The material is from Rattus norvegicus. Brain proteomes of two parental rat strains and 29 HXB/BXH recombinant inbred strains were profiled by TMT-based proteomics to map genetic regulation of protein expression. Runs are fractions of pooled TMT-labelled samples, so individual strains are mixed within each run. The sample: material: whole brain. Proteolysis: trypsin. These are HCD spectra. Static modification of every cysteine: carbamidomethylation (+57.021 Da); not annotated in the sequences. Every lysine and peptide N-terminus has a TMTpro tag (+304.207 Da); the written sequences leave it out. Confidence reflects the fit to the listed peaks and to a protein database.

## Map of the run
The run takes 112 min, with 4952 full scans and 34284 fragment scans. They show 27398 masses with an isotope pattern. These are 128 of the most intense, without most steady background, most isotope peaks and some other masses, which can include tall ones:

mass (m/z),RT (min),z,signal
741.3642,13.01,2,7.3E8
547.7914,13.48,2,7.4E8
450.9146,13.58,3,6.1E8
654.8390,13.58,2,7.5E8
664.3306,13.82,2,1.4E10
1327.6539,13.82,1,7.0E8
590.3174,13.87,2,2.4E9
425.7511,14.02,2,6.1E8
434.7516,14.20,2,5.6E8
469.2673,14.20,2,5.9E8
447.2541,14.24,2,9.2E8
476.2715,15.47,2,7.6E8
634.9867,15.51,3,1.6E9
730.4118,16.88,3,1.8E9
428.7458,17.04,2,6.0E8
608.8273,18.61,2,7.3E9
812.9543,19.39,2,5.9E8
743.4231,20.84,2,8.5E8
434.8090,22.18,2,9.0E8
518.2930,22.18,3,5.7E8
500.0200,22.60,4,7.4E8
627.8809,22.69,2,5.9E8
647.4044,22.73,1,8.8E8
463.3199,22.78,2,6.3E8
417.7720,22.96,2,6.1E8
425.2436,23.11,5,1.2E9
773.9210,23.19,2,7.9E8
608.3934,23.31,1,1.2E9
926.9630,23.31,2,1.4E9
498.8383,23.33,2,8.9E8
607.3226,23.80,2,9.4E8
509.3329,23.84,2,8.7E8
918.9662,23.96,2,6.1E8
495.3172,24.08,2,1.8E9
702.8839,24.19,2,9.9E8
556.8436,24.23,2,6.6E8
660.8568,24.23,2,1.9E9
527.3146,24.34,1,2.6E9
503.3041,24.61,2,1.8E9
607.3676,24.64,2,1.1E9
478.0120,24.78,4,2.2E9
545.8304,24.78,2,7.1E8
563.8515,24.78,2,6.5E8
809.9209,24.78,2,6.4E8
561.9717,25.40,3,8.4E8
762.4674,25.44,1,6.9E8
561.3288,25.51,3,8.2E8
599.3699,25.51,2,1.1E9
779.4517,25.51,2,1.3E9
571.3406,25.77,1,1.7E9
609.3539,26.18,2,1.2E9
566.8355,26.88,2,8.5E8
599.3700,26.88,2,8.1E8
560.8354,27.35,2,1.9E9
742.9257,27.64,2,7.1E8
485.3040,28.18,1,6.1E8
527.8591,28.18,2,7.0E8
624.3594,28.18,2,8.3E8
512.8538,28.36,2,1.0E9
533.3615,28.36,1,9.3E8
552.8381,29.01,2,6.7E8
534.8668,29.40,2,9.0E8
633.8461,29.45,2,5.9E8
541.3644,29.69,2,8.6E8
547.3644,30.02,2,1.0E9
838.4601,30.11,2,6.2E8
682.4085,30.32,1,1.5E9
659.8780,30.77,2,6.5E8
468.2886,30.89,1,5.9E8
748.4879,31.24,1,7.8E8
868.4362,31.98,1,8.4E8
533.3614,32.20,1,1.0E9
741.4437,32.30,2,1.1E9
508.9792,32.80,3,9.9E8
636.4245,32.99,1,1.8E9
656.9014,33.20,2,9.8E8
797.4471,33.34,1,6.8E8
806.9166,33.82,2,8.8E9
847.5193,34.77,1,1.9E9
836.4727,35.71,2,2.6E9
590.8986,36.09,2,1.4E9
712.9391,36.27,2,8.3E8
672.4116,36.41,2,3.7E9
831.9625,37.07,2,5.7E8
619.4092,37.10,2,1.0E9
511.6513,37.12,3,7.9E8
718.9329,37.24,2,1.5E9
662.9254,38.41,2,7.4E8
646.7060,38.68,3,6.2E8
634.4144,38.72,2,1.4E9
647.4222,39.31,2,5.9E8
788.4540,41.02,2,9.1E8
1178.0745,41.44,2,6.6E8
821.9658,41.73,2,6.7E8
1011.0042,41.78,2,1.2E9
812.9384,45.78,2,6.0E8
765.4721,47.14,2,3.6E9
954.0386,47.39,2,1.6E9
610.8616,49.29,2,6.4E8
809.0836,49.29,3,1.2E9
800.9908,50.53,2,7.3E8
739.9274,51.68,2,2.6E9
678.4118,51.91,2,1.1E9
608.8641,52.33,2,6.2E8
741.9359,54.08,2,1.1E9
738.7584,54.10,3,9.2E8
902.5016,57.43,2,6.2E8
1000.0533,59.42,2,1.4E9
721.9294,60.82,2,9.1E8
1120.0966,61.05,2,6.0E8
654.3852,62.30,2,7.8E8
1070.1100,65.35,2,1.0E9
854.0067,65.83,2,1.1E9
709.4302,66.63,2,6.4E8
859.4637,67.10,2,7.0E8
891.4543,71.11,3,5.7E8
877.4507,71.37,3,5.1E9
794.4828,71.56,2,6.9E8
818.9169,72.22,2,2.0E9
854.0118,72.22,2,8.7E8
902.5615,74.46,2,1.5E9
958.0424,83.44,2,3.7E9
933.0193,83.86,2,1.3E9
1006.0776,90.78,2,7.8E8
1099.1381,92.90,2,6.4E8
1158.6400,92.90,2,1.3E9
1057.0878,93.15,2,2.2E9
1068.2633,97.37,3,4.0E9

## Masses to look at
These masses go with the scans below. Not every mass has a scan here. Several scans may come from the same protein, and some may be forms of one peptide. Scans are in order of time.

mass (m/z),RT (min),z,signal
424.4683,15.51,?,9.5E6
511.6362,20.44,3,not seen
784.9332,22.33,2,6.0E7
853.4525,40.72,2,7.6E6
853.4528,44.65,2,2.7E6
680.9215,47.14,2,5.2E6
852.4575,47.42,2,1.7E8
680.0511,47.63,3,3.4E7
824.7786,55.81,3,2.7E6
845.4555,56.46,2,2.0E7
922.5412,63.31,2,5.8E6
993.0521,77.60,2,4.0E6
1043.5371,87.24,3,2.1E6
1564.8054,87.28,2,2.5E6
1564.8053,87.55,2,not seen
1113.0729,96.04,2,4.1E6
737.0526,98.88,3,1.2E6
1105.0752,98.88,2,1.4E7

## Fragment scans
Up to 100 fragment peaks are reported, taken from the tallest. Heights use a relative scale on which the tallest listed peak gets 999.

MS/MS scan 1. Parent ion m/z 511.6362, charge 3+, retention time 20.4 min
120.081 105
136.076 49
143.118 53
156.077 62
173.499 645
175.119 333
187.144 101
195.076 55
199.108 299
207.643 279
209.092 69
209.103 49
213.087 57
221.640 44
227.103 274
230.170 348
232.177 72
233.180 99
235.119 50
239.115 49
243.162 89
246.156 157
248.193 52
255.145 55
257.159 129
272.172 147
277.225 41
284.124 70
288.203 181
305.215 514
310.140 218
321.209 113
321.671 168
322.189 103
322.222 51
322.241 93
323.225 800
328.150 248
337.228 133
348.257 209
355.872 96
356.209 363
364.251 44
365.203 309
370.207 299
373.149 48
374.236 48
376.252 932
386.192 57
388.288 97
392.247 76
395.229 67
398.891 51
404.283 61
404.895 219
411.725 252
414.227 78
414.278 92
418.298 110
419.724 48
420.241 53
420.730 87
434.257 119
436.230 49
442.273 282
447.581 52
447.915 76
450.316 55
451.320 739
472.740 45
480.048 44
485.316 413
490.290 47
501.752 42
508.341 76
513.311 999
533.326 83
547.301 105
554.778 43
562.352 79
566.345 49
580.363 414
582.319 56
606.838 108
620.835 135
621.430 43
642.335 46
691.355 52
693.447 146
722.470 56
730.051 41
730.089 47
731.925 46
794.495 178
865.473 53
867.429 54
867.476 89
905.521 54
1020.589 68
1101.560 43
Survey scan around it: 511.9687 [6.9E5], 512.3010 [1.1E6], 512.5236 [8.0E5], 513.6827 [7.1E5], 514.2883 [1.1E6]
Assignments: 451.320 is y(1)+ +K | 580.363 is y(2)+ +E | 693.447 is y(3)+ +L | 794.495 is y(4)+ +T | 1020.589 is y(6)+ +PE | 376.252 is b(1)+ +A | 513.311 is b(2)+ +H | 257.159 is b(2)++ | 370.207 is b(4)++ +PE | 420.730 is b(5)++ +T | 562.352 is y(2)-H2O+ | 905.521 is y(5)-H2O+ | 411.725 is b(5)-H2O++ | 348.257 is a(1)+ | 485.316 is a(2)+ | 310.140 is int(PET-H2O) | 328.150 is int(PET) | 305.215 is tag ion
Proposed peptide: AHPETLEK (confidence 0.98)

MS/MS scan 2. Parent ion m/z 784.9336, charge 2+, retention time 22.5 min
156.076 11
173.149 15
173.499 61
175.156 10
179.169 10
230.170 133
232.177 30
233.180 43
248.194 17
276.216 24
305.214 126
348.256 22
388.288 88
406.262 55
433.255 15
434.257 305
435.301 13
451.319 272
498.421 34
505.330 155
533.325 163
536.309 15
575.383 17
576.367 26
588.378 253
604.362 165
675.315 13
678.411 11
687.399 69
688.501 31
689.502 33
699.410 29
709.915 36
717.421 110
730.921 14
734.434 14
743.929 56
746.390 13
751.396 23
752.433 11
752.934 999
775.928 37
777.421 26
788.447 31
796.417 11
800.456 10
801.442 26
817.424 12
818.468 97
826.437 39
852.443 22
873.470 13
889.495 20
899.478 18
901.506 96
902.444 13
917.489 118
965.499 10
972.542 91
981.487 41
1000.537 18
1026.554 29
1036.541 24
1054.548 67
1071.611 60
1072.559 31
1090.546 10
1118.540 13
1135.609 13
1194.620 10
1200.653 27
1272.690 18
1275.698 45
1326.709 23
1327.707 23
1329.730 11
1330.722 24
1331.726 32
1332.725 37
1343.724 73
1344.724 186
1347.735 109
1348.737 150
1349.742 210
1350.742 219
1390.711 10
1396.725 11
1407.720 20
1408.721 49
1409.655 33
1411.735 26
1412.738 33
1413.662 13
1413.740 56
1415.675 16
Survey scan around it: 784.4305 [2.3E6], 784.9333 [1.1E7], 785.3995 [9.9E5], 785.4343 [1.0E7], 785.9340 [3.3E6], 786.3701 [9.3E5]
Assignments: 451.319 is y(1)+ +K | 588.378 is y(2)+ +H | 717.421 is y(3)+ +E | 818.468 is y(4)+ +T | 965.499 is y(5)+ +M[Oxidation] | 1036.541 is y(6)+ +A | 1135.609 is y(7)+ +V | 434.257 is b(1)+ +E | 533.325 is b(2)+ +V | 604.362 is b(3)+ +A | 751.396 is b(4)+ +M[Oxidation] | 852.443 is b(5)+ +T | 981.487 is b(6)+ +E | 1118.540 is b(7)+ +H | 699.410 is y(3)-H2O+ | 800.456 is y(4)-H2O+ | 801.442 is y(4)-NH3+ | 901.506 is y(5)-CH4SO+ | 972.542 is y(6)-CH4SO+ | 1071.611 is y(7)-CH4SO+ | 687.399 is b(4)-CH4SO+ | 788.447 is b(5)-CH4SO+ | 917.489 is b(6)-CH4SO+ | 1054.548 is b(7)-CH4SO+ | 406.262 is a(1)+ | 505.330 is a(2)+ | 576.367 is a(3)+ | 1090.546 is a(7)+ | 752.934 is precursor-CH4SO++ | 775.928 is precursor-H2O++ | 305.214 is tag ion
Proposed peptide: EVAM[Oxidation]TEHK (confidence 0.99)

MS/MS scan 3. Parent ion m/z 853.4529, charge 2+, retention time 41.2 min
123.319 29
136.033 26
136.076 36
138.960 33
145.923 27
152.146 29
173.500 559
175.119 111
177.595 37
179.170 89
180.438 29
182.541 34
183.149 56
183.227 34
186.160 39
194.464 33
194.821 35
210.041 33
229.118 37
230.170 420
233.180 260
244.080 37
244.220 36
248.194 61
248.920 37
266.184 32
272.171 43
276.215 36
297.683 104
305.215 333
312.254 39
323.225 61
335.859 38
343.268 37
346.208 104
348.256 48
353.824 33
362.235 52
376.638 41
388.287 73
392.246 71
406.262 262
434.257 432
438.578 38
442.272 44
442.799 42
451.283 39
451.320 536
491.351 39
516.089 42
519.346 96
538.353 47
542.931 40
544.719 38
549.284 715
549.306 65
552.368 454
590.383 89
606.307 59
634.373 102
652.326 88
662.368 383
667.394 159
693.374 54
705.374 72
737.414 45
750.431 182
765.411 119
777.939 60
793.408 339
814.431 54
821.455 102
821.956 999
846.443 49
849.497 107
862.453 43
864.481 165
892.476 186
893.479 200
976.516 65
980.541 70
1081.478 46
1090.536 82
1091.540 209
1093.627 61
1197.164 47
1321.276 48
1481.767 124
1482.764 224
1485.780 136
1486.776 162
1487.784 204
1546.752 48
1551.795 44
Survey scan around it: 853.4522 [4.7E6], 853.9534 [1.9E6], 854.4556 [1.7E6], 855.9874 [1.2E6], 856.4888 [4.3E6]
Assignments: 451.320 is y(1)+ +K | 552.368 is y(2)+ +T | 667.394 is y(3)+ +D | 814.431 is y(4)+ +M[Oxidation] | 434.257 is b(1)+ +E | 549.284 is b(2)+ +D | 662.368 is b(3)+ +I | 793.408 is b(4)+ +M | 892.476 is b(5)+ +V | 750.431 is y(4)-CH4SO+ | 849.497 is y(5)-CH4SO+ | 980.541 is y(6)-CH4SO+ | 1093.627 is y(7)-CH4SO+ | 1090.536 is b(7)-CH4SO+ | 406.262 is a(1)+ | 634.373 is a(3)+ | 765.411 is a(4)+ | 864.481 is a(5)+ | 821.455 is precursor-CH4SO++ | 305.215 is tag ion | 893.479 is b(5)+ 13C
Proposed peptide: EDIMVM[Oxidation]DTK (confidence 0.99)

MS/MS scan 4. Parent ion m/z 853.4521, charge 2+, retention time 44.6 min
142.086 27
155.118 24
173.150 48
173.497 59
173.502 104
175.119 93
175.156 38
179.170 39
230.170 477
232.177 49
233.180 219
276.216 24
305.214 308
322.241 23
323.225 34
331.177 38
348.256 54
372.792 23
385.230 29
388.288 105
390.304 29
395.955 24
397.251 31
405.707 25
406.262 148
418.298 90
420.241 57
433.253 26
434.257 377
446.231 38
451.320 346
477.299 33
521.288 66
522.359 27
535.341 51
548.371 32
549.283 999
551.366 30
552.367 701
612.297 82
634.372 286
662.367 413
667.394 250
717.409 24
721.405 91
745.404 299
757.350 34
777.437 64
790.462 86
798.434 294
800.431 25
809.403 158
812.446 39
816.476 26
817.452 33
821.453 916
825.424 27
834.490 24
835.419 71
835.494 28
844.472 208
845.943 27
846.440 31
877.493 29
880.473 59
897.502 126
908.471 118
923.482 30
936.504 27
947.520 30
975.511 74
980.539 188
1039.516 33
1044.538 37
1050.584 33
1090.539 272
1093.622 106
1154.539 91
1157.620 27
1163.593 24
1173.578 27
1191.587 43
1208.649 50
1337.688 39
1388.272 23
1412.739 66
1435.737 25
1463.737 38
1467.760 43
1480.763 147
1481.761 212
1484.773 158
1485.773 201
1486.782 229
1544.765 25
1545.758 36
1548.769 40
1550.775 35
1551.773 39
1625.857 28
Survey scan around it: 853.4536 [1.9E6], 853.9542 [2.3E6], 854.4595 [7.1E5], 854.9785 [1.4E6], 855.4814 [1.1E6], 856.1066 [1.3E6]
The same precursor as scan 3, but 3 min later. A modification may sit on another residue here, which would move the fragments between the two sites. Recurring here: scan 3's b(1)+, b(2)+, b(3)+, y(1)+, y(2)+ and y(3)+.
Assignments: 451.320 is y(1)+ +K | 552.367 is y(2)+ +T | 667.394 is y(3)+ +D | 798.434 is y(4)+ +M | 897.502 is y(5)+ +V | 1044.538 is y(6)+ +M[Oxidation] | 1157.620 is y(7)+ +I | 434.257 is b(1)+ +E | 549.283 is b(2)+ +D | 662.367 is b(3)+ +I | 809.403 is b(4)+ +M[Oxidation] | 908.471 is b(5)+ +V | 1039.516 is b(6)+ +M | 1154.539 is b(7)+ +D | 535.341 is y(2)-NH3+ | 880.473 is y(5)-NH3+ | 980.539 is y(6)-CH4SO+ | 1093.622 is y(7)-CH4SO+ | 1208.649 is y(8)-CH4SO+ | 745.404 is b(4)-CH4SO+ | 844.472 is b(5)-CH4SO+ | 975.511 is b(6)-CH4SO+ | 1090.539 is b(7)-CH4SO+ | 1191.587 is b(8)-CH4SO+ | 406.262 is a(1)+ | 521.288 is a(2)+ | 634.372 is a(3)+ | 821.453 is precursor-CH4SO++ | 305.214 is tag ion
Proposed peptide: EDIM[Oxidation]VMDTK (confidence 0.99)

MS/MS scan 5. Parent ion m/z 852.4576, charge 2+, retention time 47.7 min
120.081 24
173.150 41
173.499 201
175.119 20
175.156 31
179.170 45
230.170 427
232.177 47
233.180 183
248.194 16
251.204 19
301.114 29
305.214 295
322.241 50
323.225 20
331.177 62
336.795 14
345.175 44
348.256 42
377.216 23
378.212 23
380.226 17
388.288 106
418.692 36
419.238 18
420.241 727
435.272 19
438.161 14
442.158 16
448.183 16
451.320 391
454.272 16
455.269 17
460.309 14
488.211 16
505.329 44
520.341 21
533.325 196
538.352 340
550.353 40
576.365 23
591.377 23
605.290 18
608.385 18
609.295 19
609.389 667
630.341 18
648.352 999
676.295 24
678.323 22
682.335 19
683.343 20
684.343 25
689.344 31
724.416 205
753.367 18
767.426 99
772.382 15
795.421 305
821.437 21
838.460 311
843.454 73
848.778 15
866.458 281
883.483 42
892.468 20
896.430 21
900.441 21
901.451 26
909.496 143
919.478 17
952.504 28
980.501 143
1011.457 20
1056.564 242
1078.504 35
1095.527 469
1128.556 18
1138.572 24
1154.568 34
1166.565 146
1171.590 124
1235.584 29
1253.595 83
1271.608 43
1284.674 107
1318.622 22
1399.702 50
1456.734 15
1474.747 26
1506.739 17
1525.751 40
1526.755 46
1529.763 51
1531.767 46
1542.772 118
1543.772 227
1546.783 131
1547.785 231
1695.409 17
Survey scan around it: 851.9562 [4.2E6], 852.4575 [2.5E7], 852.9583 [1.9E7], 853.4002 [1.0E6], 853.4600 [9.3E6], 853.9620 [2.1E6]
Assignments: 451.320 is y(1)+ +K | 538.352 is y(2)+ +S | 609.389 is y(3)+ +A | 724.416 is y(4)+ +D | 838.460 is y(5)+ +N | 909.496 is y(6)+ +A | 1056.564 is y(7)+ +F | 1171.590 is y(8)+ +D | 1284.674 is y(9)+ +L | 420.241 is b(1)+ +D | 533.325 is b(2)+ +L | 648.352 is b(3)+ +D | 795.421 is b(4)+ +F | 866.458 is b(5)+ +A | 980.501 is b(6)+ +N | 1095.527 is b(7)+ +D | 1166.565 is b(8)+ +A | 1253.595 is b(9)+ +S | 520.341 is y(2)-H2O+ | 591.377 is y(3)-H2O+ | 821.437 is y(5)-NH3+ | 892.468 is y(6)-NH3+ | 1154.568 is y(8)-NH3+ | 630.341 is b(3)-H2O+ | 1078.504 is b(7)-NH3+ | 1235.584 is b(9)-H2O+ | 505.329 is a(2)+ | 767.426 is a(4)+ | 952.504 is a(6)+ | 1138.572 is a(8)+ | 843.454 is precursor-H2O++ | 301.114 is int(AND) | 448.183 is int(DFAN) | 120.081 is immonium F | 305.214 is tag ion
Proposed peptide: DLDFANDASK (confidence 0.99)

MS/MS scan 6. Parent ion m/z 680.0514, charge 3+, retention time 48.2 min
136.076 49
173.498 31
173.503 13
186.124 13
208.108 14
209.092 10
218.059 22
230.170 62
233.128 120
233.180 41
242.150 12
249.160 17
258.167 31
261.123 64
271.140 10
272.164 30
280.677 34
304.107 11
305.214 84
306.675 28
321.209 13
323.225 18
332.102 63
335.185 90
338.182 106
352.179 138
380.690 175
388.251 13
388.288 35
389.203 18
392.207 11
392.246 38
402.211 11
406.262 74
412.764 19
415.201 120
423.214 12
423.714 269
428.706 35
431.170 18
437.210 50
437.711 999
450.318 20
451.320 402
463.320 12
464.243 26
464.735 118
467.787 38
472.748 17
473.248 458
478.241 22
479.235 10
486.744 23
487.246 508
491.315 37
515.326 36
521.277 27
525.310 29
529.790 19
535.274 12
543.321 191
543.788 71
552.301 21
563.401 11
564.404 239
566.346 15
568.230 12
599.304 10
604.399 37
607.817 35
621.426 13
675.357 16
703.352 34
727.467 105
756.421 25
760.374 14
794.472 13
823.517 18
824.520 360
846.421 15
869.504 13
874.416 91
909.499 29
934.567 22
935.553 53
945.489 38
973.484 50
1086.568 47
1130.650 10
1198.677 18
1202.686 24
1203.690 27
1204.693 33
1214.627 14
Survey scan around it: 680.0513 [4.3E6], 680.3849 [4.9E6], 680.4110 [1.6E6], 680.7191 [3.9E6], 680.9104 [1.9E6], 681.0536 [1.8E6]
Assignments: 451.320 is y(1)+ +K | 564.404 is y(2)+ +L | 727.467 is y(3)+ +Y | 824.520 is y(4)+ +P | 412.764 is y(4)++ | 406.262 is b(1)+ +T | 543.321 is b(2)+ +H | 272.164 is b(2)++ | 703.352 is b(3)+ +C | 352.179 is b(3)++ | 760.374 is b(4)+ +G | 380.690 is b(4)++ | 874.416 is b(5)+ +N | 437.711 is b(5)++ | 973.484 is b(6)+ +V | 487.246 is b(6)++ | 1086.568 is b(7)+ +L | 543.788 is b(7)++ | 1214.627 is b(8)+ +Q | 607.817 is b(8)++ | 935.553 is y(5)-NH3+ | 525.310 is b(2)-H2O+ | 428.706 is b(5)-H2O++ | 478.241 is b(6)-H2O++ | 535.274 is b(7)-NH3++ | 599.304 is b(8)-NH3++ | 515.326 is a(2)+ | 675.357 is a(3)+ | 846.421 is a(5)+ | 945.489 is a(6)+ | 218.059 is int(CG) | 233.128 is int(PY-CO) | 242.150 is int(LQ) | 261.123 is int(PY) | 271.140 is int(GNV) | 332.102 is int(CGN) | 431.170 is int(CGNV) | 136.076 is immonium Y | 305.214 is tag ion
Proposed peptide: THCGNVLQPYLK (confidence 0.99)

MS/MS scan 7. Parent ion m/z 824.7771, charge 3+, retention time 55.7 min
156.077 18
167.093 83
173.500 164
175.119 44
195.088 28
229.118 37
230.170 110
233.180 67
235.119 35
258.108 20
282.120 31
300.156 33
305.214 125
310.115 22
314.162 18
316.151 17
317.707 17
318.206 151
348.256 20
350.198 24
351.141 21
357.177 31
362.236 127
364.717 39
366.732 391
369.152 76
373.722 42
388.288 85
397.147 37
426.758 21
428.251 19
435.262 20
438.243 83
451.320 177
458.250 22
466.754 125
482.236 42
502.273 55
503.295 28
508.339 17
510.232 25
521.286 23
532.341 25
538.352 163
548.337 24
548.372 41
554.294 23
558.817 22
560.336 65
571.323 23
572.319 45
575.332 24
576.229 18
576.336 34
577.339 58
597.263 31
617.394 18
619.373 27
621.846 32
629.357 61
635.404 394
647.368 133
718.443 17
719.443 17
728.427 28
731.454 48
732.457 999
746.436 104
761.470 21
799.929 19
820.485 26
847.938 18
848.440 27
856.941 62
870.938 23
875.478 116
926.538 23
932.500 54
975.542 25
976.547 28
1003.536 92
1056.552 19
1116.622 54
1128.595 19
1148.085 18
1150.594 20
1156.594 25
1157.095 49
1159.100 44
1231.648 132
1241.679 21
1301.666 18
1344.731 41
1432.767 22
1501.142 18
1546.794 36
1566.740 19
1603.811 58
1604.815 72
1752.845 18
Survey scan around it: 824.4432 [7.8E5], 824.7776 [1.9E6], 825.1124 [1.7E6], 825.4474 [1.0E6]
Assignments: 451.320 is y(1)+ +K | 538.352 is y(2)+ +S | 635.404 is y(3)+ +P | 318.206 is y(3)++ | 732.457 is y(4)+ +P | 366.732 is y(4)++ | 435.262 is y(5)++ +H | 926.538 is y(6)+ +G | 521.286 is y(7)++ +D | 1128.595 is y(8)+ +S | 1241.679 is y(9)+ +L | 362.236 is b(1)+ +G | 560.336 is b(3)+ +PT | 647.368 is b(4)+ +S | 746.436 is b(5)+ +V | 875.478 is b(6)+ +E | 932.500 is b(7)+ +G | 1003.536 is b(8)+ +A | 1116.622 is b(9)+ +L | 1231.648 is b(10)+ +D | 1344.731 is b(11)+ +L | 1546.794 is b(13)+ +SD | 1603.811 is b(14)+ +G | 870.938 is b(15)++ +H | 617.394 is y(3)-H2O+ | 629.357 is b(4)-H2O+ | 728.427 is b(5)-H2O+ | 532.341 is a(3)+ | 619.373 is a(4)+ | 718.443 is a(5)+ | 975.542 is a(8)+ | 167.093 is int(GH-CO) | 195.088 is int(GH) | 229.118 is int(VE) | 235.119 is int(HP) | 258.108 is int(EGA) | 300.156 is int(ALD) | 310.115 is int(DGH) | 316.151 is int(SVE) | 357.177 is int(VEGA) | 397.147 is int(SDGH) | 305.214 is tag ion | 976.547 is a(8)+ 13C | 1604.815 is b(14)+ 13C
Proposed peptide: GPTSVEGALDLSDGHPPSK (confidence 0.99)

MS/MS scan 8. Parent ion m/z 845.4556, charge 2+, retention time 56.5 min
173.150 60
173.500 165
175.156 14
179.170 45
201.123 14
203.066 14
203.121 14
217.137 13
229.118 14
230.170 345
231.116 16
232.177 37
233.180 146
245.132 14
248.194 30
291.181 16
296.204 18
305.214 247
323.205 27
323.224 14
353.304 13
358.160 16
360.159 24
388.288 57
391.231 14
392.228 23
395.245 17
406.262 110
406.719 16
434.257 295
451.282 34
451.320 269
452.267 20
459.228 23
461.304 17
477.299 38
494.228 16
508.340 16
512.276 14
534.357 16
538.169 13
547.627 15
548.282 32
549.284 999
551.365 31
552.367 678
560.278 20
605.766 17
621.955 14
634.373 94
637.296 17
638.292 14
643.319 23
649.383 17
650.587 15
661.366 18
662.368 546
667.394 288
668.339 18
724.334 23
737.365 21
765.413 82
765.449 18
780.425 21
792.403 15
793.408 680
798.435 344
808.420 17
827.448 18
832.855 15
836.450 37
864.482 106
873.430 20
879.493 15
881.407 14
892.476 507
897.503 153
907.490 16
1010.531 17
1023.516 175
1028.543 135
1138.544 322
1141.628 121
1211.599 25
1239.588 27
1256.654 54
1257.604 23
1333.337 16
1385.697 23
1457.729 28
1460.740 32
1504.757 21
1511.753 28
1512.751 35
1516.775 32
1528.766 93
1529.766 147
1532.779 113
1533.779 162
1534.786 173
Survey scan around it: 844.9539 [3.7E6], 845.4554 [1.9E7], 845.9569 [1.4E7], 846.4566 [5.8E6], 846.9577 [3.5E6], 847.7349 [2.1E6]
Relative to scan 4, the neutral mass is about 15.99 Da lighter. Shared peaks include scan 4's b(1)+, b(2)+, b(3)+, y(1)+, y(2)+, y(3)+, y(4)+ and y(5)+. Shifted by that mass: scan 4's b(4)+ to 793.408, b(5)+ to 892.476, b(6)+ to 1023.516, b(7)+ to 1138.544, y(6)+ to 1028.543.
Assignments: 451.320 is y(1)+ +K | 552.367 is y(2)+ +T | 667.394 is y(3)+ +D | 798.435 is y(4)+ +M | 897.503 is y(5)+ +V | 1028.543 is y(6)+ +M | 1141.628 is y(7)+ +I | 1256.654 is y(8)+ +D | 434.257 is b(1)+ +E | 549.284 is b(2)+ +D | 662.368 is b(3)+ +I | 793.408 is b(4)+ +M | 892.476 is b(5)+ +V | 1023.516 is b(6)+ +M | 1138.544 is b(7)+ +D | 1239.588 is b(8)+ +T | 534.357 is y(2)-H2O+ | 649.383 is y(3)-H2O+ | 780.425 is y(4)-H2O+ | 879.493 is y(5)-H2O+ | 1010.531 is y(6)-H2O+ | 406.262 is a(1)+ | 634.373 is a(3)+ | 765.413 is a(4)+ | 864.482 is a(5)+ | 1211.599 is a(8)+ | 836.450 is precursor-H2O++ | 201.123 is int(DI-CO) | 203.121 is int(MV-CO) | 217.137 is int(IM-CO) | 229.118 is int(DI) | 231.116 is int(MV) | 245.132 is int(IM) | 360.159 is int(DIM) | 459.228 is int(DIMV) | 305.214 is tag ion
Proposed peptide: EDIMVMDTK (confidence 0.99)

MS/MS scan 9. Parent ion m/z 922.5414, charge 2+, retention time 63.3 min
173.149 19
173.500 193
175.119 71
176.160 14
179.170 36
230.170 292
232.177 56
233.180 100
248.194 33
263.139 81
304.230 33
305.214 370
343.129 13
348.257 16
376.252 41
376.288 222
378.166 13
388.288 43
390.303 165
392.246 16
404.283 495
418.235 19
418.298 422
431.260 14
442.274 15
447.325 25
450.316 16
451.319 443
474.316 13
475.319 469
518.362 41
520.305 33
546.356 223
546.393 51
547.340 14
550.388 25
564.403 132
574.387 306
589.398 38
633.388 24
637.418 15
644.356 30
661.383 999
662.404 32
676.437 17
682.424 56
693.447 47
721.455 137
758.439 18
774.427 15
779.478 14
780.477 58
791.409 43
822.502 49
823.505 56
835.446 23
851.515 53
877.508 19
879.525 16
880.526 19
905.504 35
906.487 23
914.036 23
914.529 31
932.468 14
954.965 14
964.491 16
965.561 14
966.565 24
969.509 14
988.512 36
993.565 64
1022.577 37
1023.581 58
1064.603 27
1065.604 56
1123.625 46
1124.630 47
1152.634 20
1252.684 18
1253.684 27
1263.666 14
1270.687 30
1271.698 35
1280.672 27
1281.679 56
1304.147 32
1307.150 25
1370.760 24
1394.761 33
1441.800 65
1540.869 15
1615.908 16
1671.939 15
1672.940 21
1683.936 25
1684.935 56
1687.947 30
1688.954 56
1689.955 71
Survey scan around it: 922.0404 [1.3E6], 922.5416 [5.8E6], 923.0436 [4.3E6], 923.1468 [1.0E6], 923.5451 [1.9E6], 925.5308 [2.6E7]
Assignments: 451.319 is y(1)+ +K | 564.403 is y(2)+ +I | 693.447 is y(3)+ +E | 780.477 is y(4)+ +S | 851.515 is y(5)+ +A | 965.561 is y(6)+ +N | 1022.577 is y(7)+ +G | 1123.625 is y(8)+ +T | 1270.687 is y(9)+ +F | 404.283 is b(1)+ +V | 475.319 is b(2)+ +A | 574.387 is b(3)+ +V | 721.455 is b(4)+ +F | 822.502 is b(5)+ +T | 879.525 is b(6)+ +G | 993.565 is b(7)+ +N | 1064.603 is b(8)+ +A | 1280.672 is b(10)+ +SE | 1252.684 is y(9)-H2O+ | 376.288 is a(1)+ | 447.325 is a(2)+ | 546.393 is a(3)+ | 914.036 is precursor-NH3++ | 305.214 is tag ion | 1124.630 is y(8)+ 13C | 1253.684 is y(9)-H2O+ 13C | 1271.698 is y(9)+ 13C
Proposed peptide: VAVFTGNASEIK (confidence 0.99)

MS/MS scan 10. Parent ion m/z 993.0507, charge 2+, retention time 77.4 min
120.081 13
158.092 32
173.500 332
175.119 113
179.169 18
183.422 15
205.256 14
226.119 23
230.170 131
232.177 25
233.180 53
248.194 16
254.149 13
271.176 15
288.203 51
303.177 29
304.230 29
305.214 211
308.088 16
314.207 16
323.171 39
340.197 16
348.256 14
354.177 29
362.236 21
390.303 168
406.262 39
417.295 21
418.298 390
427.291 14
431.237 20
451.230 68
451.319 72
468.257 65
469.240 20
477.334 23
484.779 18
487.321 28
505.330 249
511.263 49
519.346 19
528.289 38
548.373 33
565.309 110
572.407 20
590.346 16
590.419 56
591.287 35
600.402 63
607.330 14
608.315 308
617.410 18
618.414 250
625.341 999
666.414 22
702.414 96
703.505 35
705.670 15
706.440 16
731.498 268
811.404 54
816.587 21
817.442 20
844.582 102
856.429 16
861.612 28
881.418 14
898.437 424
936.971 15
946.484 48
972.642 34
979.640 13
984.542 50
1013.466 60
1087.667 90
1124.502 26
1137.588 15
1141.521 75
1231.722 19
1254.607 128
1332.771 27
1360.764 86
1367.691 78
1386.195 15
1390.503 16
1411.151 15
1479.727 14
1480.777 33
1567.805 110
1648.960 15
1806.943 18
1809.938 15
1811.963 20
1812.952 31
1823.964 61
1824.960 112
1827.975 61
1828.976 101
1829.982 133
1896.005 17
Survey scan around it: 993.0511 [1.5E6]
Assignments: 175.119 is y(1)+ +R | 303.177 is y(2)+ +Q | 431.237 is y(3)+ +Q | 528.289 is y(4)+ +P | 625.341 is y(5)+ +P | 811.404 is y(7)+ +GE | 898.437 is y(8)+ +S | 1013.466 is y(9)+ +D | 1141.521 is y(10)+ +Q | 1254.607 is y(11)+ +L | 1367.691 is y(12)+ +L | 1480.777 is y(13)+ +L | 1567.805 is y(14)+ +S | 418.298 is b(1)+ +L | 505.330 is b(2)+ +S | 618.414 is b(3)+ +L | 731.498 is b(4)+ +L | 844.582 is b(5)+ +L | 972.642 is b(6)+ +Q | 1087.667 is b(7)+ +D | 1231.722 is b(9)+ +SG | 1360.764 is b(10)+ +E | 158.092 is y(1)-NH3+ | 511.263 is y(4)-NH3+ | 608.315 is y(5)-NH3+ | 881.418 is y(8)-NH3+ | 1124.502 is y(10)-NH3+ | 487.321 is b(2)-H2O+ | 600.402 is b(3)-H2O+ | 390.303 is a(1)+ | 477.334 is a(2)+ | 590.419 is a(3)+ | 703.505 is a(4)+ | 816.587 is a(5)+ | 1332.771 is a(10)+ | 984.542 is precursor-NH3++ | 226.119 is int(PQ) | 314.207 is int(SLL) | 323.171 is int(PPQ) | 354.177 is int(PQQ) | 427.291 is int(SLLL) | 451.230 is int(PPQQ) | 305.214 is tag ion
Proposed peptide: LSLLLQDSGEPPQQR (confidence 0.99)

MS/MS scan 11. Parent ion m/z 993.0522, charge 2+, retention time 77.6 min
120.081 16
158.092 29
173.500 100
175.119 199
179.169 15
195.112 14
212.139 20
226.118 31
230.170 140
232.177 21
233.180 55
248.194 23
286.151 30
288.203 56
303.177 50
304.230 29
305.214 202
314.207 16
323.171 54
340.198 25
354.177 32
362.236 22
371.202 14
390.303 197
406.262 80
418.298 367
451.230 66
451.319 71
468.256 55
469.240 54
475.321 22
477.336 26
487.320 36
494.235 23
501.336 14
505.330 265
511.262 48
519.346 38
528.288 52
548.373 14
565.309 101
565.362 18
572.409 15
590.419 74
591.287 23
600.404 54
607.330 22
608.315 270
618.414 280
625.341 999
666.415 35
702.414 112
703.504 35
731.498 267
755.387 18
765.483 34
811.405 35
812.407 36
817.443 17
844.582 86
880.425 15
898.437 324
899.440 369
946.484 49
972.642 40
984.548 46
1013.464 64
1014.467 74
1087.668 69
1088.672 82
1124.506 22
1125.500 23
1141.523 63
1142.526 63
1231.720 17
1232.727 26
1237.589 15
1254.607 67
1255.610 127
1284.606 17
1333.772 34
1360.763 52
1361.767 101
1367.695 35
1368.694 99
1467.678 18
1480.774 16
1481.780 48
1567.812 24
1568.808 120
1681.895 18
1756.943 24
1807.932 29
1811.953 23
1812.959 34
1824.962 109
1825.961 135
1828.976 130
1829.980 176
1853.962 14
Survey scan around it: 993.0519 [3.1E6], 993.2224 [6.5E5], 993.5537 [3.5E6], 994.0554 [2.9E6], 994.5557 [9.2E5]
The same precursor as scan 10 and at about the same time. Shared peaks include scan 10's y(7)+, y(8)+, y(9)+, y(10)+, y(11)+, y(12)+, y(13)+ and y(14)+.
Assignments: 175.119 is y(1)+ +R | 303.177 is y(2)+ +Q | 528.288 is y(4)+ +PQ | 625.341 is y(5)+ +P | 811.405 is y(7)+ +GE | 898.437 is y(8)+ +S | 1013.464 is y(9)+ +D | 1141.523 is y(10)+ +Q | 1254.607 is y(11)+ +L | 1367.695 is y(12)+ +L | 1480.774 is y(13)+ +L | 1567.812 is y(14)+ +S | 418.298 is b(1)+ +L | 505.330 is b(2)+ +S | 618.414 is b(3)+ +L | 731.498 is b(4)+ +L | 844.582 is b(5)+ +L | 972.642 is b(6)+ +Q | 1087.668 is b(7)+ +D | 1231.720 is b(9)+ +SG | 1360.763 is b(10)+ +E | 158.092 is y(1)-NH3+ | 286.151 is y(2)-NH3+ | 511.262 is y(4)-NH3+ | 608.315 is y(5)-NH3+ | 880.425 is y(8)-H2O+ | 1124.506 is y(10)-NH3+ | 1237.589 is y(11)-NH3+ | 487.320 is b(2)-H2O+ | 600.404 is b(3)-H2O+ | 390.303 is a(1)+ | 477.336 is a(2)+ | 590.419 is a(3)+ | 703.504 is a(4)+ | 984.548 is precursor-NH3++ | 195.112 is int(PP) | 226.118 is int(PQ) | 314.207 is int(SLL) | 323.171 is int(PPQ) | 354.177 is int(PQQ) | 451.230 is int(PPQQ) | 305.214 is tag ion | 812.407 is y(7)+ 13C | 899.440 is y(8)+ 13C | 1014.467 is y(9)+ 13C | 1088.672 is b(7)+ 13C | 1125.500 is y(10)-NH3+ 13C | 1142.526 is y(10)+ 13C | 1232.727 is b(9)+ 13C
Proposed peptide: LSLLLQDSGEPPQQR (confidence 0.99)

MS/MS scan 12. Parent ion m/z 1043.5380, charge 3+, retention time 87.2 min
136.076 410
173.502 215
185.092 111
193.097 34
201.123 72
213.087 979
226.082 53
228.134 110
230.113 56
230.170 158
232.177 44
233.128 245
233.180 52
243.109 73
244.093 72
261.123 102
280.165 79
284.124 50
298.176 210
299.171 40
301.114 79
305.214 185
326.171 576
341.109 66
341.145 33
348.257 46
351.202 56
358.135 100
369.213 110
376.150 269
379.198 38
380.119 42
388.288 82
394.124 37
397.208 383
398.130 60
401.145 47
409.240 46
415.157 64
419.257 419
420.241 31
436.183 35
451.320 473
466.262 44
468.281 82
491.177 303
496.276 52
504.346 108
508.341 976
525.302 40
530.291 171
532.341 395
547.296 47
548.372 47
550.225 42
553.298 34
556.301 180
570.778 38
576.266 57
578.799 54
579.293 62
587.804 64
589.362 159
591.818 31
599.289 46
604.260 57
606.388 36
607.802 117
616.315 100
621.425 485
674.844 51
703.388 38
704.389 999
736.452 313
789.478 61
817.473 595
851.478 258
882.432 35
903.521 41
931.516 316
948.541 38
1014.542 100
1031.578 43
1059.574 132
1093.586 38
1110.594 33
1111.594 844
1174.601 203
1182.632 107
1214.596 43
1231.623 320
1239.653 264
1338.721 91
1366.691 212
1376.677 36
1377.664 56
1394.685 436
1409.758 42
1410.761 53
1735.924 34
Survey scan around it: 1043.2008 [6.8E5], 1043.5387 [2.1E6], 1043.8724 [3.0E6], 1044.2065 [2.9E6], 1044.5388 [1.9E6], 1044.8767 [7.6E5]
Assignments: 451.320 is y(1)+ +K | 508.341 is y(2)+ +G | 621.425 is y(3)+ +L | 736.452 is y(4)+ +D | 851.478 is y(5)+ +D | 1014.542 is y(6)+ +Y | 1111.594 is y(7)+ +P | 556.301 is y(7)++ | 1182.632 is y(8)+ +A | 591.818 is y(8)++ | 1239.653 is y(9)+ +G | 1338.721 is y(10)+ +V | 1409.758 is y(11)+ +A | 419.257 is b(1)+ +N | 532.341 is b(2)+ +I | 589.362 is b(3)+ +G | 704.389 is b(4)+ +D | 817.473 is b(5)+ +I | 931.516 is b(6)+ +N | 1059.574 is b(7)+ +Q | 1174.601 is b(8)+ +D | 1231.623 is b(9)+ +G | 1394.685 is b(10)+ +Y | 1093.586 is y(7)-H2O+ | 547.296 is y(7)-H2O++ | 1214.596 is b(9)-NH3+ | 1376.677 is b(10)-H2O+ | 1377.664 is b(10)-NH3+ | 504.346 is a(2)+ | 789.478 is a(5)+ | 903.521 is a(6)+ | 1031.578 is a(7)+ | 1366.691 is a(10)+ | 185.092 is int(PD-CO) | 213.087 is int(PD) | 228.134 is int(IN) | 233.128 is int(YP-CO) | 243.109 is int(NQ) | 244.093 is int(QD) | 261.123 is int(YP) | 299.171 is int(AVGA) | 301.114 is int(QDG) | 326.171 is int(PDI) | 358.135 is int(NQD) | 376.150 is int(YPD) | 394.124 is int(YDD) | 397.208 is int(PDIA) | 415.157 is int(NQDG) | 491.177 is int(PYDD) | 496.276 is int(PDIAV) | 553.298 is int(PDIAVG) | 604.260 is int(PYDDL) | 136.076 is immonium Y | 305.214 is tag ion | 1410.761 is y(11)+ 13C
Proposed peptide: NIGDINQDGYPDIAVGAPYDDLGK (confidence 0.99)

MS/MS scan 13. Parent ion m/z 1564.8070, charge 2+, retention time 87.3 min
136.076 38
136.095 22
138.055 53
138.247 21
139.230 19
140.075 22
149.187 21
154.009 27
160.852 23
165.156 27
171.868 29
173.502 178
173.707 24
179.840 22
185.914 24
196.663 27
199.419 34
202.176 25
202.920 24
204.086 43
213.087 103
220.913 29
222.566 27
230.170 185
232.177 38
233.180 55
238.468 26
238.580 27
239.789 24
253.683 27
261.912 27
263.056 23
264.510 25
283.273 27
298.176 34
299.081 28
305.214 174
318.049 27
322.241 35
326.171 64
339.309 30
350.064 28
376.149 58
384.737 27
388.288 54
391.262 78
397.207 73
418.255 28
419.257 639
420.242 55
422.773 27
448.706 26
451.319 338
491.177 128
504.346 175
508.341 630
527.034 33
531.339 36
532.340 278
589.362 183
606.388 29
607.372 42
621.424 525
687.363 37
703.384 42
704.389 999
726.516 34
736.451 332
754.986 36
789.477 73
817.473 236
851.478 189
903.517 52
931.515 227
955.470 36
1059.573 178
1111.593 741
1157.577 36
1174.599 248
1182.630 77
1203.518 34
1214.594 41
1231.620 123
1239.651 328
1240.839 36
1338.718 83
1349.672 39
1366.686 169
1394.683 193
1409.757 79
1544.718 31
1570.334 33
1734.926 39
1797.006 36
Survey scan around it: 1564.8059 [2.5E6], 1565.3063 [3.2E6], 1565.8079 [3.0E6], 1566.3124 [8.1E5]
The same neutral mass as scan 12, at another charge and at about the same time. The peaks in common include that scan's y(3)+, y(4)+, y(5)+, y(7)+, y(8)+, y(9)+, y(10)+ and y(11)+.
Assignments: 451.319 is y(1)+ +K | 508.341 is y(2)+ +G | 621.424 is y(3)+ +L | 736.451 is y(4)+ +D | 851.478 is y(5)+ +D | 1111.593 is y(7)+ +PY | 1182.630 is y(8)+ +A | 1239.651 is y(9)+ +G | 1338.718 is y(10)+ +V | 1409.757 is y(11)+ +A | 1734.926 is y(14)+ +PDI | 419.257 is b(1)+ +N | 532.340 is b(2)+ +I | 589.362 is b(3)+ +G | 704.389 is b(4)+ +D | 817.473 is b(5)+ +I | 931.515 is b(6)+ +N | 1059.573 is b(7)+ +Q | 1174.599 is b(8)+ +D | 1231.620 is b(9)+ +G | 1394.683 is b(10)+ +Y | 687.363 is b(4)-NH3+ | 1157.577 is b(8)-NH3+ | 1214.594 is b(9)-NH3+ | 391.262 is a(1)+ | 504.346 is a(2)+ | 789.477 is a(5)+ | 903.517 is a(6)+ | 1366.686 is a(10)+ | 213.087 is int(PD) | 326.171 is int(PDI) | 376.149 is int(YPD) | 397.207 is int(PDIA) | 491.177 is int(PYDD) | 136.076 is immonium Y | 305.214 is tag ion
Proposed peptide: NIGDINQDGYPDIAVGAPYDDLGK (confidence 0.99)

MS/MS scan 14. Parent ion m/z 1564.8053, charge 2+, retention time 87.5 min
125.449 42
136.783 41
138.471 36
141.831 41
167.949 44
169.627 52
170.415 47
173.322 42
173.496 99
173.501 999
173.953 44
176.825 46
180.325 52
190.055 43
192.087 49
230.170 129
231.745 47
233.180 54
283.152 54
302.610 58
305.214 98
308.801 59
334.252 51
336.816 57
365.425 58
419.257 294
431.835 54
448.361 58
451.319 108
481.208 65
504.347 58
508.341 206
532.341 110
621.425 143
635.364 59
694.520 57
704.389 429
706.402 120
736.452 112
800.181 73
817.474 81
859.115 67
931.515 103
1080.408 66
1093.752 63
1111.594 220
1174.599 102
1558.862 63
Same precursor as scan 13 and at about the same time. Shared peaks include that scan's b(5)+, b(6)+, b(8)+, y(1)+, y(2)+, y(3)+, y(4)+ and y(7)+.
Assignments: 451.319 is y(1)+ +K | 508.341 is y(2)+ +G | 621.425 is y(3)+ +L | 736.452 is y(4)+ +D | 1111.594 is y(7)+ +PYD | 419.257 is b(1)+ +N | 532.341 is b(2)+ +I | 704.389 is b(4)+ +GD | 817.474 is b(5)+ +I | 931.515 is b(6)+ +N | 1174.599 is b(8)+ +QD | 504.347 is a(2)+ | 305.214 is tag ion
Proposed peptide: NIGDINQDGYPDIAVGAPYDDLGK (confidence 0.90)

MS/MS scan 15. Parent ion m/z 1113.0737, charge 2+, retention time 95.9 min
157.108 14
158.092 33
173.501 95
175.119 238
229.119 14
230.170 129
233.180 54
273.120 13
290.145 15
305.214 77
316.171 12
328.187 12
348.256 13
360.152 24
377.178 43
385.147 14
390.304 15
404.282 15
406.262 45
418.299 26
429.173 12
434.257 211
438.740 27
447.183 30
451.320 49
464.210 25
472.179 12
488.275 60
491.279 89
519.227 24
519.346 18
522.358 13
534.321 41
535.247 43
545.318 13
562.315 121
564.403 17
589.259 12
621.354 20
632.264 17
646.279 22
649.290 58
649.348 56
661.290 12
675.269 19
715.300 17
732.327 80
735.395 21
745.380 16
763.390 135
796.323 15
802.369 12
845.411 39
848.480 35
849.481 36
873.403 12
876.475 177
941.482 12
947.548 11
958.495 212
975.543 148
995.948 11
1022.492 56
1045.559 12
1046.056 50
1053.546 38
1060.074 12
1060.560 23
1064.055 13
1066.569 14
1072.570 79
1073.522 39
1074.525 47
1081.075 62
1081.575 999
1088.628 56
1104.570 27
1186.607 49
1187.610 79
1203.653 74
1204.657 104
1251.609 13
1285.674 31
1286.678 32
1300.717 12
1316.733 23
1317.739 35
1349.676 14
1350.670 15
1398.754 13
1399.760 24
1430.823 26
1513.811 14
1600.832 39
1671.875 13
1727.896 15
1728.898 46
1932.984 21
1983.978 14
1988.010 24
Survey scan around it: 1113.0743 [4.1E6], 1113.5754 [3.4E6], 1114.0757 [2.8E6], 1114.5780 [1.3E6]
Assignments: 175.119 is y(1)+ +R | 290.145 is y(2)+ +D | 377.178 is y(3)+ +S | 464.210 is y(4)+ +S | 535.247 is y(5)+ +A | 649.290 is y(6)+ +N | 796.323 is y(7)+ +M[Oxidation] | 1022.492 is y(9)+ +LI | 1349.676 is y(12)+ +VID | 434.257 is b(1)+ +E | 491.279 is b(2)+ +G | 562.315 is b(3)+ +A | 649.348 is b(4)+ +S | 763.390 is b(5)+ +N | 876.475 is b(6)+ +L | 975.543 is b(7)+ +V | 1088.628 is b(8)+ +I | 1203.653 is b(9)+ +D | 1316.733 is b(10)+ +L | 157.108 is y(1)-H2O+ | 158.092 is y(1)-NH3+ | 273.120 is y(2)-NH3+ | 360.152 is y(3)-NH3+ | 447.183 is y(4)-NH3+ | 632.264 is y(6)-NH3+ | 732.327 is y(7)-CH4SO+ | 845.411 is y(8)-CH4SO+ | 958.495 is y(9)-CH4SO+ | 1073.522 is y(10)-CH4SO+ | 1186.607 is y(11)-CH4SO+ | 1285.674 is y(12)-CH4SO+ | 1398.754 is y(13)-CH4SO+ | 1727.896 is y(17)-CH4SO+ | 745.380 is b(5)-H2O+ | 406.262 is a(1)+ | 534.321 is a(3)+ | 621.354 is a(4)+ | 735.395 is a(5)+ | 848.480 is a(6)+ | 947.548 is a(7)+ | 1081.075 is precursor-CH4SO++ | 1104.570 is precursor-NH3++ | 328.187 is int(VID) | 305.214 is tag ion | 849.481 is a(6)+ 13C | 1074.525 is y(10)-CH4SO+ 13C | 1204.657 is b(9)+ 13C | 1286.678 is y(12)-CH4SO+ 13C | 1317.739 is b(10)+ 13C | 1350.670 is y(12)+ 13C
Proposed peptide: EGASNLVIDLIM[Oxidation]NASSDR (confidence 0.99)

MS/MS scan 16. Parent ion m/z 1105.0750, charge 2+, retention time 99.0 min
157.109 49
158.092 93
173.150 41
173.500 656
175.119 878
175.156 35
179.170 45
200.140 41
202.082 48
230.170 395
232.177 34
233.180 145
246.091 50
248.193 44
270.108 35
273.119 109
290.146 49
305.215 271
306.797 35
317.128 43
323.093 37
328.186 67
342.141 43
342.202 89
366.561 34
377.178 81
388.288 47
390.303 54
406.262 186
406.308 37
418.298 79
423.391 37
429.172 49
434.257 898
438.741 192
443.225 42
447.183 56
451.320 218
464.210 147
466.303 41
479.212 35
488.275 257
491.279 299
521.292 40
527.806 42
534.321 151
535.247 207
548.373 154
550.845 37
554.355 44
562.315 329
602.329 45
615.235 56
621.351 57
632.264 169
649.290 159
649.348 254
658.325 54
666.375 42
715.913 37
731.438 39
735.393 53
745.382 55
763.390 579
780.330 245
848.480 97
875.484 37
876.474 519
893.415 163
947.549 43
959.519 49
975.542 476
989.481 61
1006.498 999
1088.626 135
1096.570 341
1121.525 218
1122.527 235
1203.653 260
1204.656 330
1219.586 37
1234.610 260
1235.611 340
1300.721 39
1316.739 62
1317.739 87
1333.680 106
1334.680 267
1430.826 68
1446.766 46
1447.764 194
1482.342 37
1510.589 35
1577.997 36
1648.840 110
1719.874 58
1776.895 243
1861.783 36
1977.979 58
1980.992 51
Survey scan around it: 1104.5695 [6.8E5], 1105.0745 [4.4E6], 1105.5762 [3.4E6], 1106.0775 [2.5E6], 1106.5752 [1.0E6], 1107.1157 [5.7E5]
Compared with scan 15, this peptide measures about 16.00 Da lighter. Shared peaks include that scan's b(9)+, b(10)+, y(1)+, y(2)+, y(3)+, y(4)+, y(5)+ and y(6)+. Shifted by that mass: that scan's y(7)+ to 780.330, y(9)+ to 1006.498, y(12)+ to 1333.680.
Assignments: 175.119 is y(1)+ +R | 290.146 is y(2)+ +D | 377.178 is y(3)+ +S | 464.210 is y(4)+ +S | 535.247 is y(5)+ +A | 649.290 is y(6)+ +N | 780.330 is y(7)+ +M | 893.415 is y(8)+ +I | 1006.498 is y(9)+ +L | 1121.525 is y(10)+ +D | 1234.610 is y(11)+ +I | 1333.680 is y(12)+ +V | 1446.766 is y(13)+ +L | 434.257 is b(1)+ +E | 491.279 is b(2)+ +G | 562.315 is b(3)+ +A | 649.348 is b(4)+ +S | 763.390 is b(5)+ +N | 876.474 is b(6)+ +L | 975.542 is b(7)+ +V | 1088.626 is b(8)+ +I | 1203.653 is b(9)+ +D | 1316.739 is b(10)+ +L | 157.109 is y(1)-H2O+ | 158.092 is y(1)-NH3+ | 273.119 is y(2)-NH3+ | 447.183 is y(4)-NH3+ | 632.264 is y(6)-NH3+ | 989.481 is y(9)-NH3+ | 745.382 is b(5)-H2O+ | 406.262 is a(1)+ | 534.321 is a(3)+ | 621.351 is a(4)+ | 735.393 is a(5)+ | 848.480 is a(6)+ | 947.549 is a(7)+ | 1096.570 is precursor-NH3++ | 202.082 is int(SN) | 246.091 is int(MN) | 317.128 is int(MNA) | 328.186 is int(VID) | 342.202 is int(IDL) | 305.215 is tag ion | 1122.527 is y(10)+ 13C | 1204.656 is b(9)+ 13C | 1235.611 is y(11)+ 13C | 1317.739 is b(10)+ 13C
Proposed peptide: EGASNLVIDLIMNASSDR (confidence 0.99)

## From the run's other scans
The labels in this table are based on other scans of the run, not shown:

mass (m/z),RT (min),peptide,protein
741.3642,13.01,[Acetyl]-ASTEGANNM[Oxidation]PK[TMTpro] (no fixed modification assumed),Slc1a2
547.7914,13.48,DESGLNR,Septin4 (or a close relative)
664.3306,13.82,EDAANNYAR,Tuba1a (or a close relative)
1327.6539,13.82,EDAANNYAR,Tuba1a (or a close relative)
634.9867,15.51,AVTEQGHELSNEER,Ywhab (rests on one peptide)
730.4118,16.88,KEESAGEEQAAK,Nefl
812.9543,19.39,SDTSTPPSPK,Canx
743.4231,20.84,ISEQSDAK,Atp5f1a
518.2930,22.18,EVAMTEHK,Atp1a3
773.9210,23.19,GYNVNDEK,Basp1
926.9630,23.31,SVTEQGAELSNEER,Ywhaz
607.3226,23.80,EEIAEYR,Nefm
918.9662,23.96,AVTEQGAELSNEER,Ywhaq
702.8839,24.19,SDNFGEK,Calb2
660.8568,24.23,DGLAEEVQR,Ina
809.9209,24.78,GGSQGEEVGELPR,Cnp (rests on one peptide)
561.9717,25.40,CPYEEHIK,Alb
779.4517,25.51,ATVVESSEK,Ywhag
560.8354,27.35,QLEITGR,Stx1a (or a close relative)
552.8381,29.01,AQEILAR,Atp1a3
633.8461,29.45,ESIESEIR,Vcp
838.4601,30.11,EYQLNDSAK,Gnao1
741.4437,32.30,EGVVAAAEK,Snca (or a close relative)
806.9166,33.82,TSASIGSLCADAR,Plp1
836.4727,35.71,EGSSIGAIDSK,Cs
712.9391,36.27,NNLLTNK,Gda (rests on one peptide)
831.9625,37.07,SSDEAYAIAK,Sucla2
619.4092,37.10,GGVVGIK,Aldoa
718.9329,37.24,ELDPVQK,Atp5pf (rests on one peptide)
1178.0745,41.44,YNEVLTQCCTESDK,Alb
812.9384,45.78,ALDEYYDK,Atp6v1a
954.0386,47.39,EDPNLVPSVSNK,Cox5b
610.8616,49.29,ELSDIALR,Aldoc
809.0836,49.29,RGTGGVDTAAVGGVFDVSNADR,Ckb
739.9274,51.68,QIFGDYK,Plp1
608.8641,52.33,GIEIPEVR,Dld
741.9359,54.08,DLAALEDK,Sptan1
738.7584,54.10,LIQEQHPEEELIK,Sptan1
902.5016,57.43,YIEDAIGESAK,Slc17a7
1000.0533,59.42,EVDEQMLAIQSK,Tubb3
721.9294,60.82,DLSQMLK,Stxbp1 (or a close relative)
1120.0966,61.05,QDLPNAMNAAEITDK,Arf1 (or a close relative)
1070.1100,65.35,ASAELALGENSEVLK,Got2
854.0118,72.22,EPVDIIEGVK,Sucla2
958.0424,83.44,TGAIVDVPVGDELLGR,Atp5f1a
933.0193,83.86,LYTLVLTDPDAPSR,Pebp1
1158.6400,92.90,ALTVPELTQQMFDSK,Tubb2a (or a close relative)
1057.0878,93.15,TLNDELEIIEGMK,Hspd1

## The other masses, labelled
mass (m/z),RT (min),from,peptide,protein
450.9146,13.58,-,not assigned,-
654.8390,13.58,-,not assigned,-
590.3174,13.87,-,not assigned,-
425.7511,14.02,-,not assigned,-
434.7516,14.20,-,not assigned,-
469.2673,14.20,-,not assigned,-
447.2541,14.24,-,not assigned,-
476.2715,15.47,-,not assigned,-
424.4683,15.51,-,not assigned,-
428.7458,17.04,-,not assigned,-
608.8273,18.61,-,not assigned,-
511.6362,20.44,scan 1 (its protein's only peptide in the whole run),AHPETLEK,Mb (rests on one peptide)
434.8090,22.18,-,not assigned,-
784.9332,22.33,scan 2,EVAM[Oxidation]TEHK,Atp1a3
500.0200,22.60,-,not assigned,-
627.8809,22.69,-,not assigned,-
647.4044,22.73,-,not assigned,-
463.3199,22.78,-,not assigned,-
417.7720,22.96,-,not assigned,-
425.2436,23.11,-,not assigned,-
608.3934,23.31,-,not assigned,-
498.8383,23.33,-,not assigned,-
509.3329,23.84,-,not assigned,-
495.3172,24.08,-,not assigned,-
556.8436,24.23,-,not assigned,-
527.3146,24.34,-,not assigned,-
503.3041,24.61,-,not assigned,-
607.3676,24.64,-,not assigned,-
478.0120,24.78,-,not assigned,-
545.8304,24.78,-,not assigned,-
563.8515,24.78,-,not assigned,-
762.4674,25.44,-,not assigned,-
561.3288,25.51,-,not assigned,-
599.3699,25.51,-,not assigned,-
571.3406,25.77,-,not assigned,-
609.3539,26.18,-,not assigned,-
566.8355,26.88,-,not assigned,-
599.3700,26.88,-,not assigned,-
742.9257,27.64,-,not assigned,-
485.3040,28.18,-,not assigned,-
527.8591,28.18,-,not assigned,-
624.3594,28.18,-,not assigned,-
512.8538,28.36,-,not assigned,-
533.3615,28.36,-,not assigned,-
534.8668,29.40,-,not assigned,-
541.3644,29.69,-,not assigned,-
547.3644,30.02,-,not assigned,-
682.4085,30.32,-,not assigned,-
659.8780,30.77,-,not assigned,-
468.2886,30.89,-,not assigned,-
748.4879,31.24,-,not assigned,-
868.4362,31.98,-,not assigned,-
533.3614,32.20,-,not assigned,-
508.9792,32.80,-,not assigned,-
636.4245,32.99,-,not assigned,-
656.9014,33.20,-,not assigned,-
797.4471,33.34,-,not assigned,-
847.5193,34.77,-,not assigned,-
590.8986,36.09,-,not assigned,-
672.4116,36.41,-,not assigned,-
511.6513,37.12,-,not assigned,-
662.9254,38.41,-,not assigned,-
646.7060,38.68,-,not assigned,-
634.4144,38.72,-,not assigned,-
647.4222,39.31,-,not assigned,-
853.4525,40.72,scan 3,EDIMVM[Oxidation]DTK,Itpr1
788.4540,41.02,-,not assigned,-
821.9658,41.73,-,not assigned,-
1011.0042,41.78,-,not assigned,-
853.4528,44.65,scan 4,EDIM[Oxidation]VMDTK,Itpr1
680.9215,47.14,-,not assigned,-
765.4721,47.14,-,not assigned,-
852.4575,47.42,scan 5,DLDFANDASK,Itpr1
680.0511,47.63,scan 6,THCGNVLQPYLK,Phyhip
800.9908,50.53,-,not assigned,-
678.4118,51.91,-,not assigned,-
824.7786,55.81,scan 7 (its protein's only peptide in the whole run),GPTSVEGALDLSDGHPPSK,Cep43 (rests on one peptide)
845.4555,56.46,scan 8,EDIMVMDTK,Itpr1
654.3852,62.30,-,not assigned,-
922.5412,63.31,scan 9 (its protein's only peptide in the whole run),VAVFTGNASEIK,Mrpl1 (rests on one peptide)
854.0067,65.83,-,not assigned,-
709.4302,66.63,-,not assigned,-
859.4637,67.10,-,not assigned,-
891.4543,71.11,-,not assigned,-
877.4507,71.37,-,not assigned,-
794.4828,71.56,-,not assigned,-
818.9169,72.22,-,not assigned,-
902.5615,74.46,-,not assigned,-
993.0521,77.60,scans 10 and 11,LSLLLQDSGEPPQQR,Cdh15
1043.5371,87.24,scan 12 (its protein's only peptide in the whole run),NIGDINQDGYPDIAVGAPYDDLGK,Itga6 (rests on one peptide)
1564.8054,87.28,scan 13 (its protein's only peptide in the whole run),NIGDINQDGYPDIAVGAPYDDLGK,Itga6 (rests on one peptide)
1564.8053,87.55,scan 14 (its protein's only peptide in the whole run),NIGDINQDGYPDIAVGAPYDDLGK,Itga6 (rests on one peptide)
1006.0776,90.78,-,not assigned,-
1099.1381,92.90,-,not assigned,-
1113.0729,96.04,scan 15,EGASNLVIDLIM[Oxidation]NASSDR,Itpr1
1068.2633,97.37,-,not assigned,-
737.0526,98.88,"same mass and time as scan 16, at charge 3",EGASNLVIDLIMNASSDR,Itpr1
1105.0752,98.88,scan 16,EGASNLVIDLIMNASSDR,Itpr1

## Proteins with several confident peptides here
- Scans 3, 4, 5, 8, 15 and 16: 3 peptides of Inositol 1,4,5-trisphosphate-gated calcium channel ITPR1 (Itpr1, P29994). These scans cover residues 442-451, 963-971 and 1802-1819 of its 2750 residues.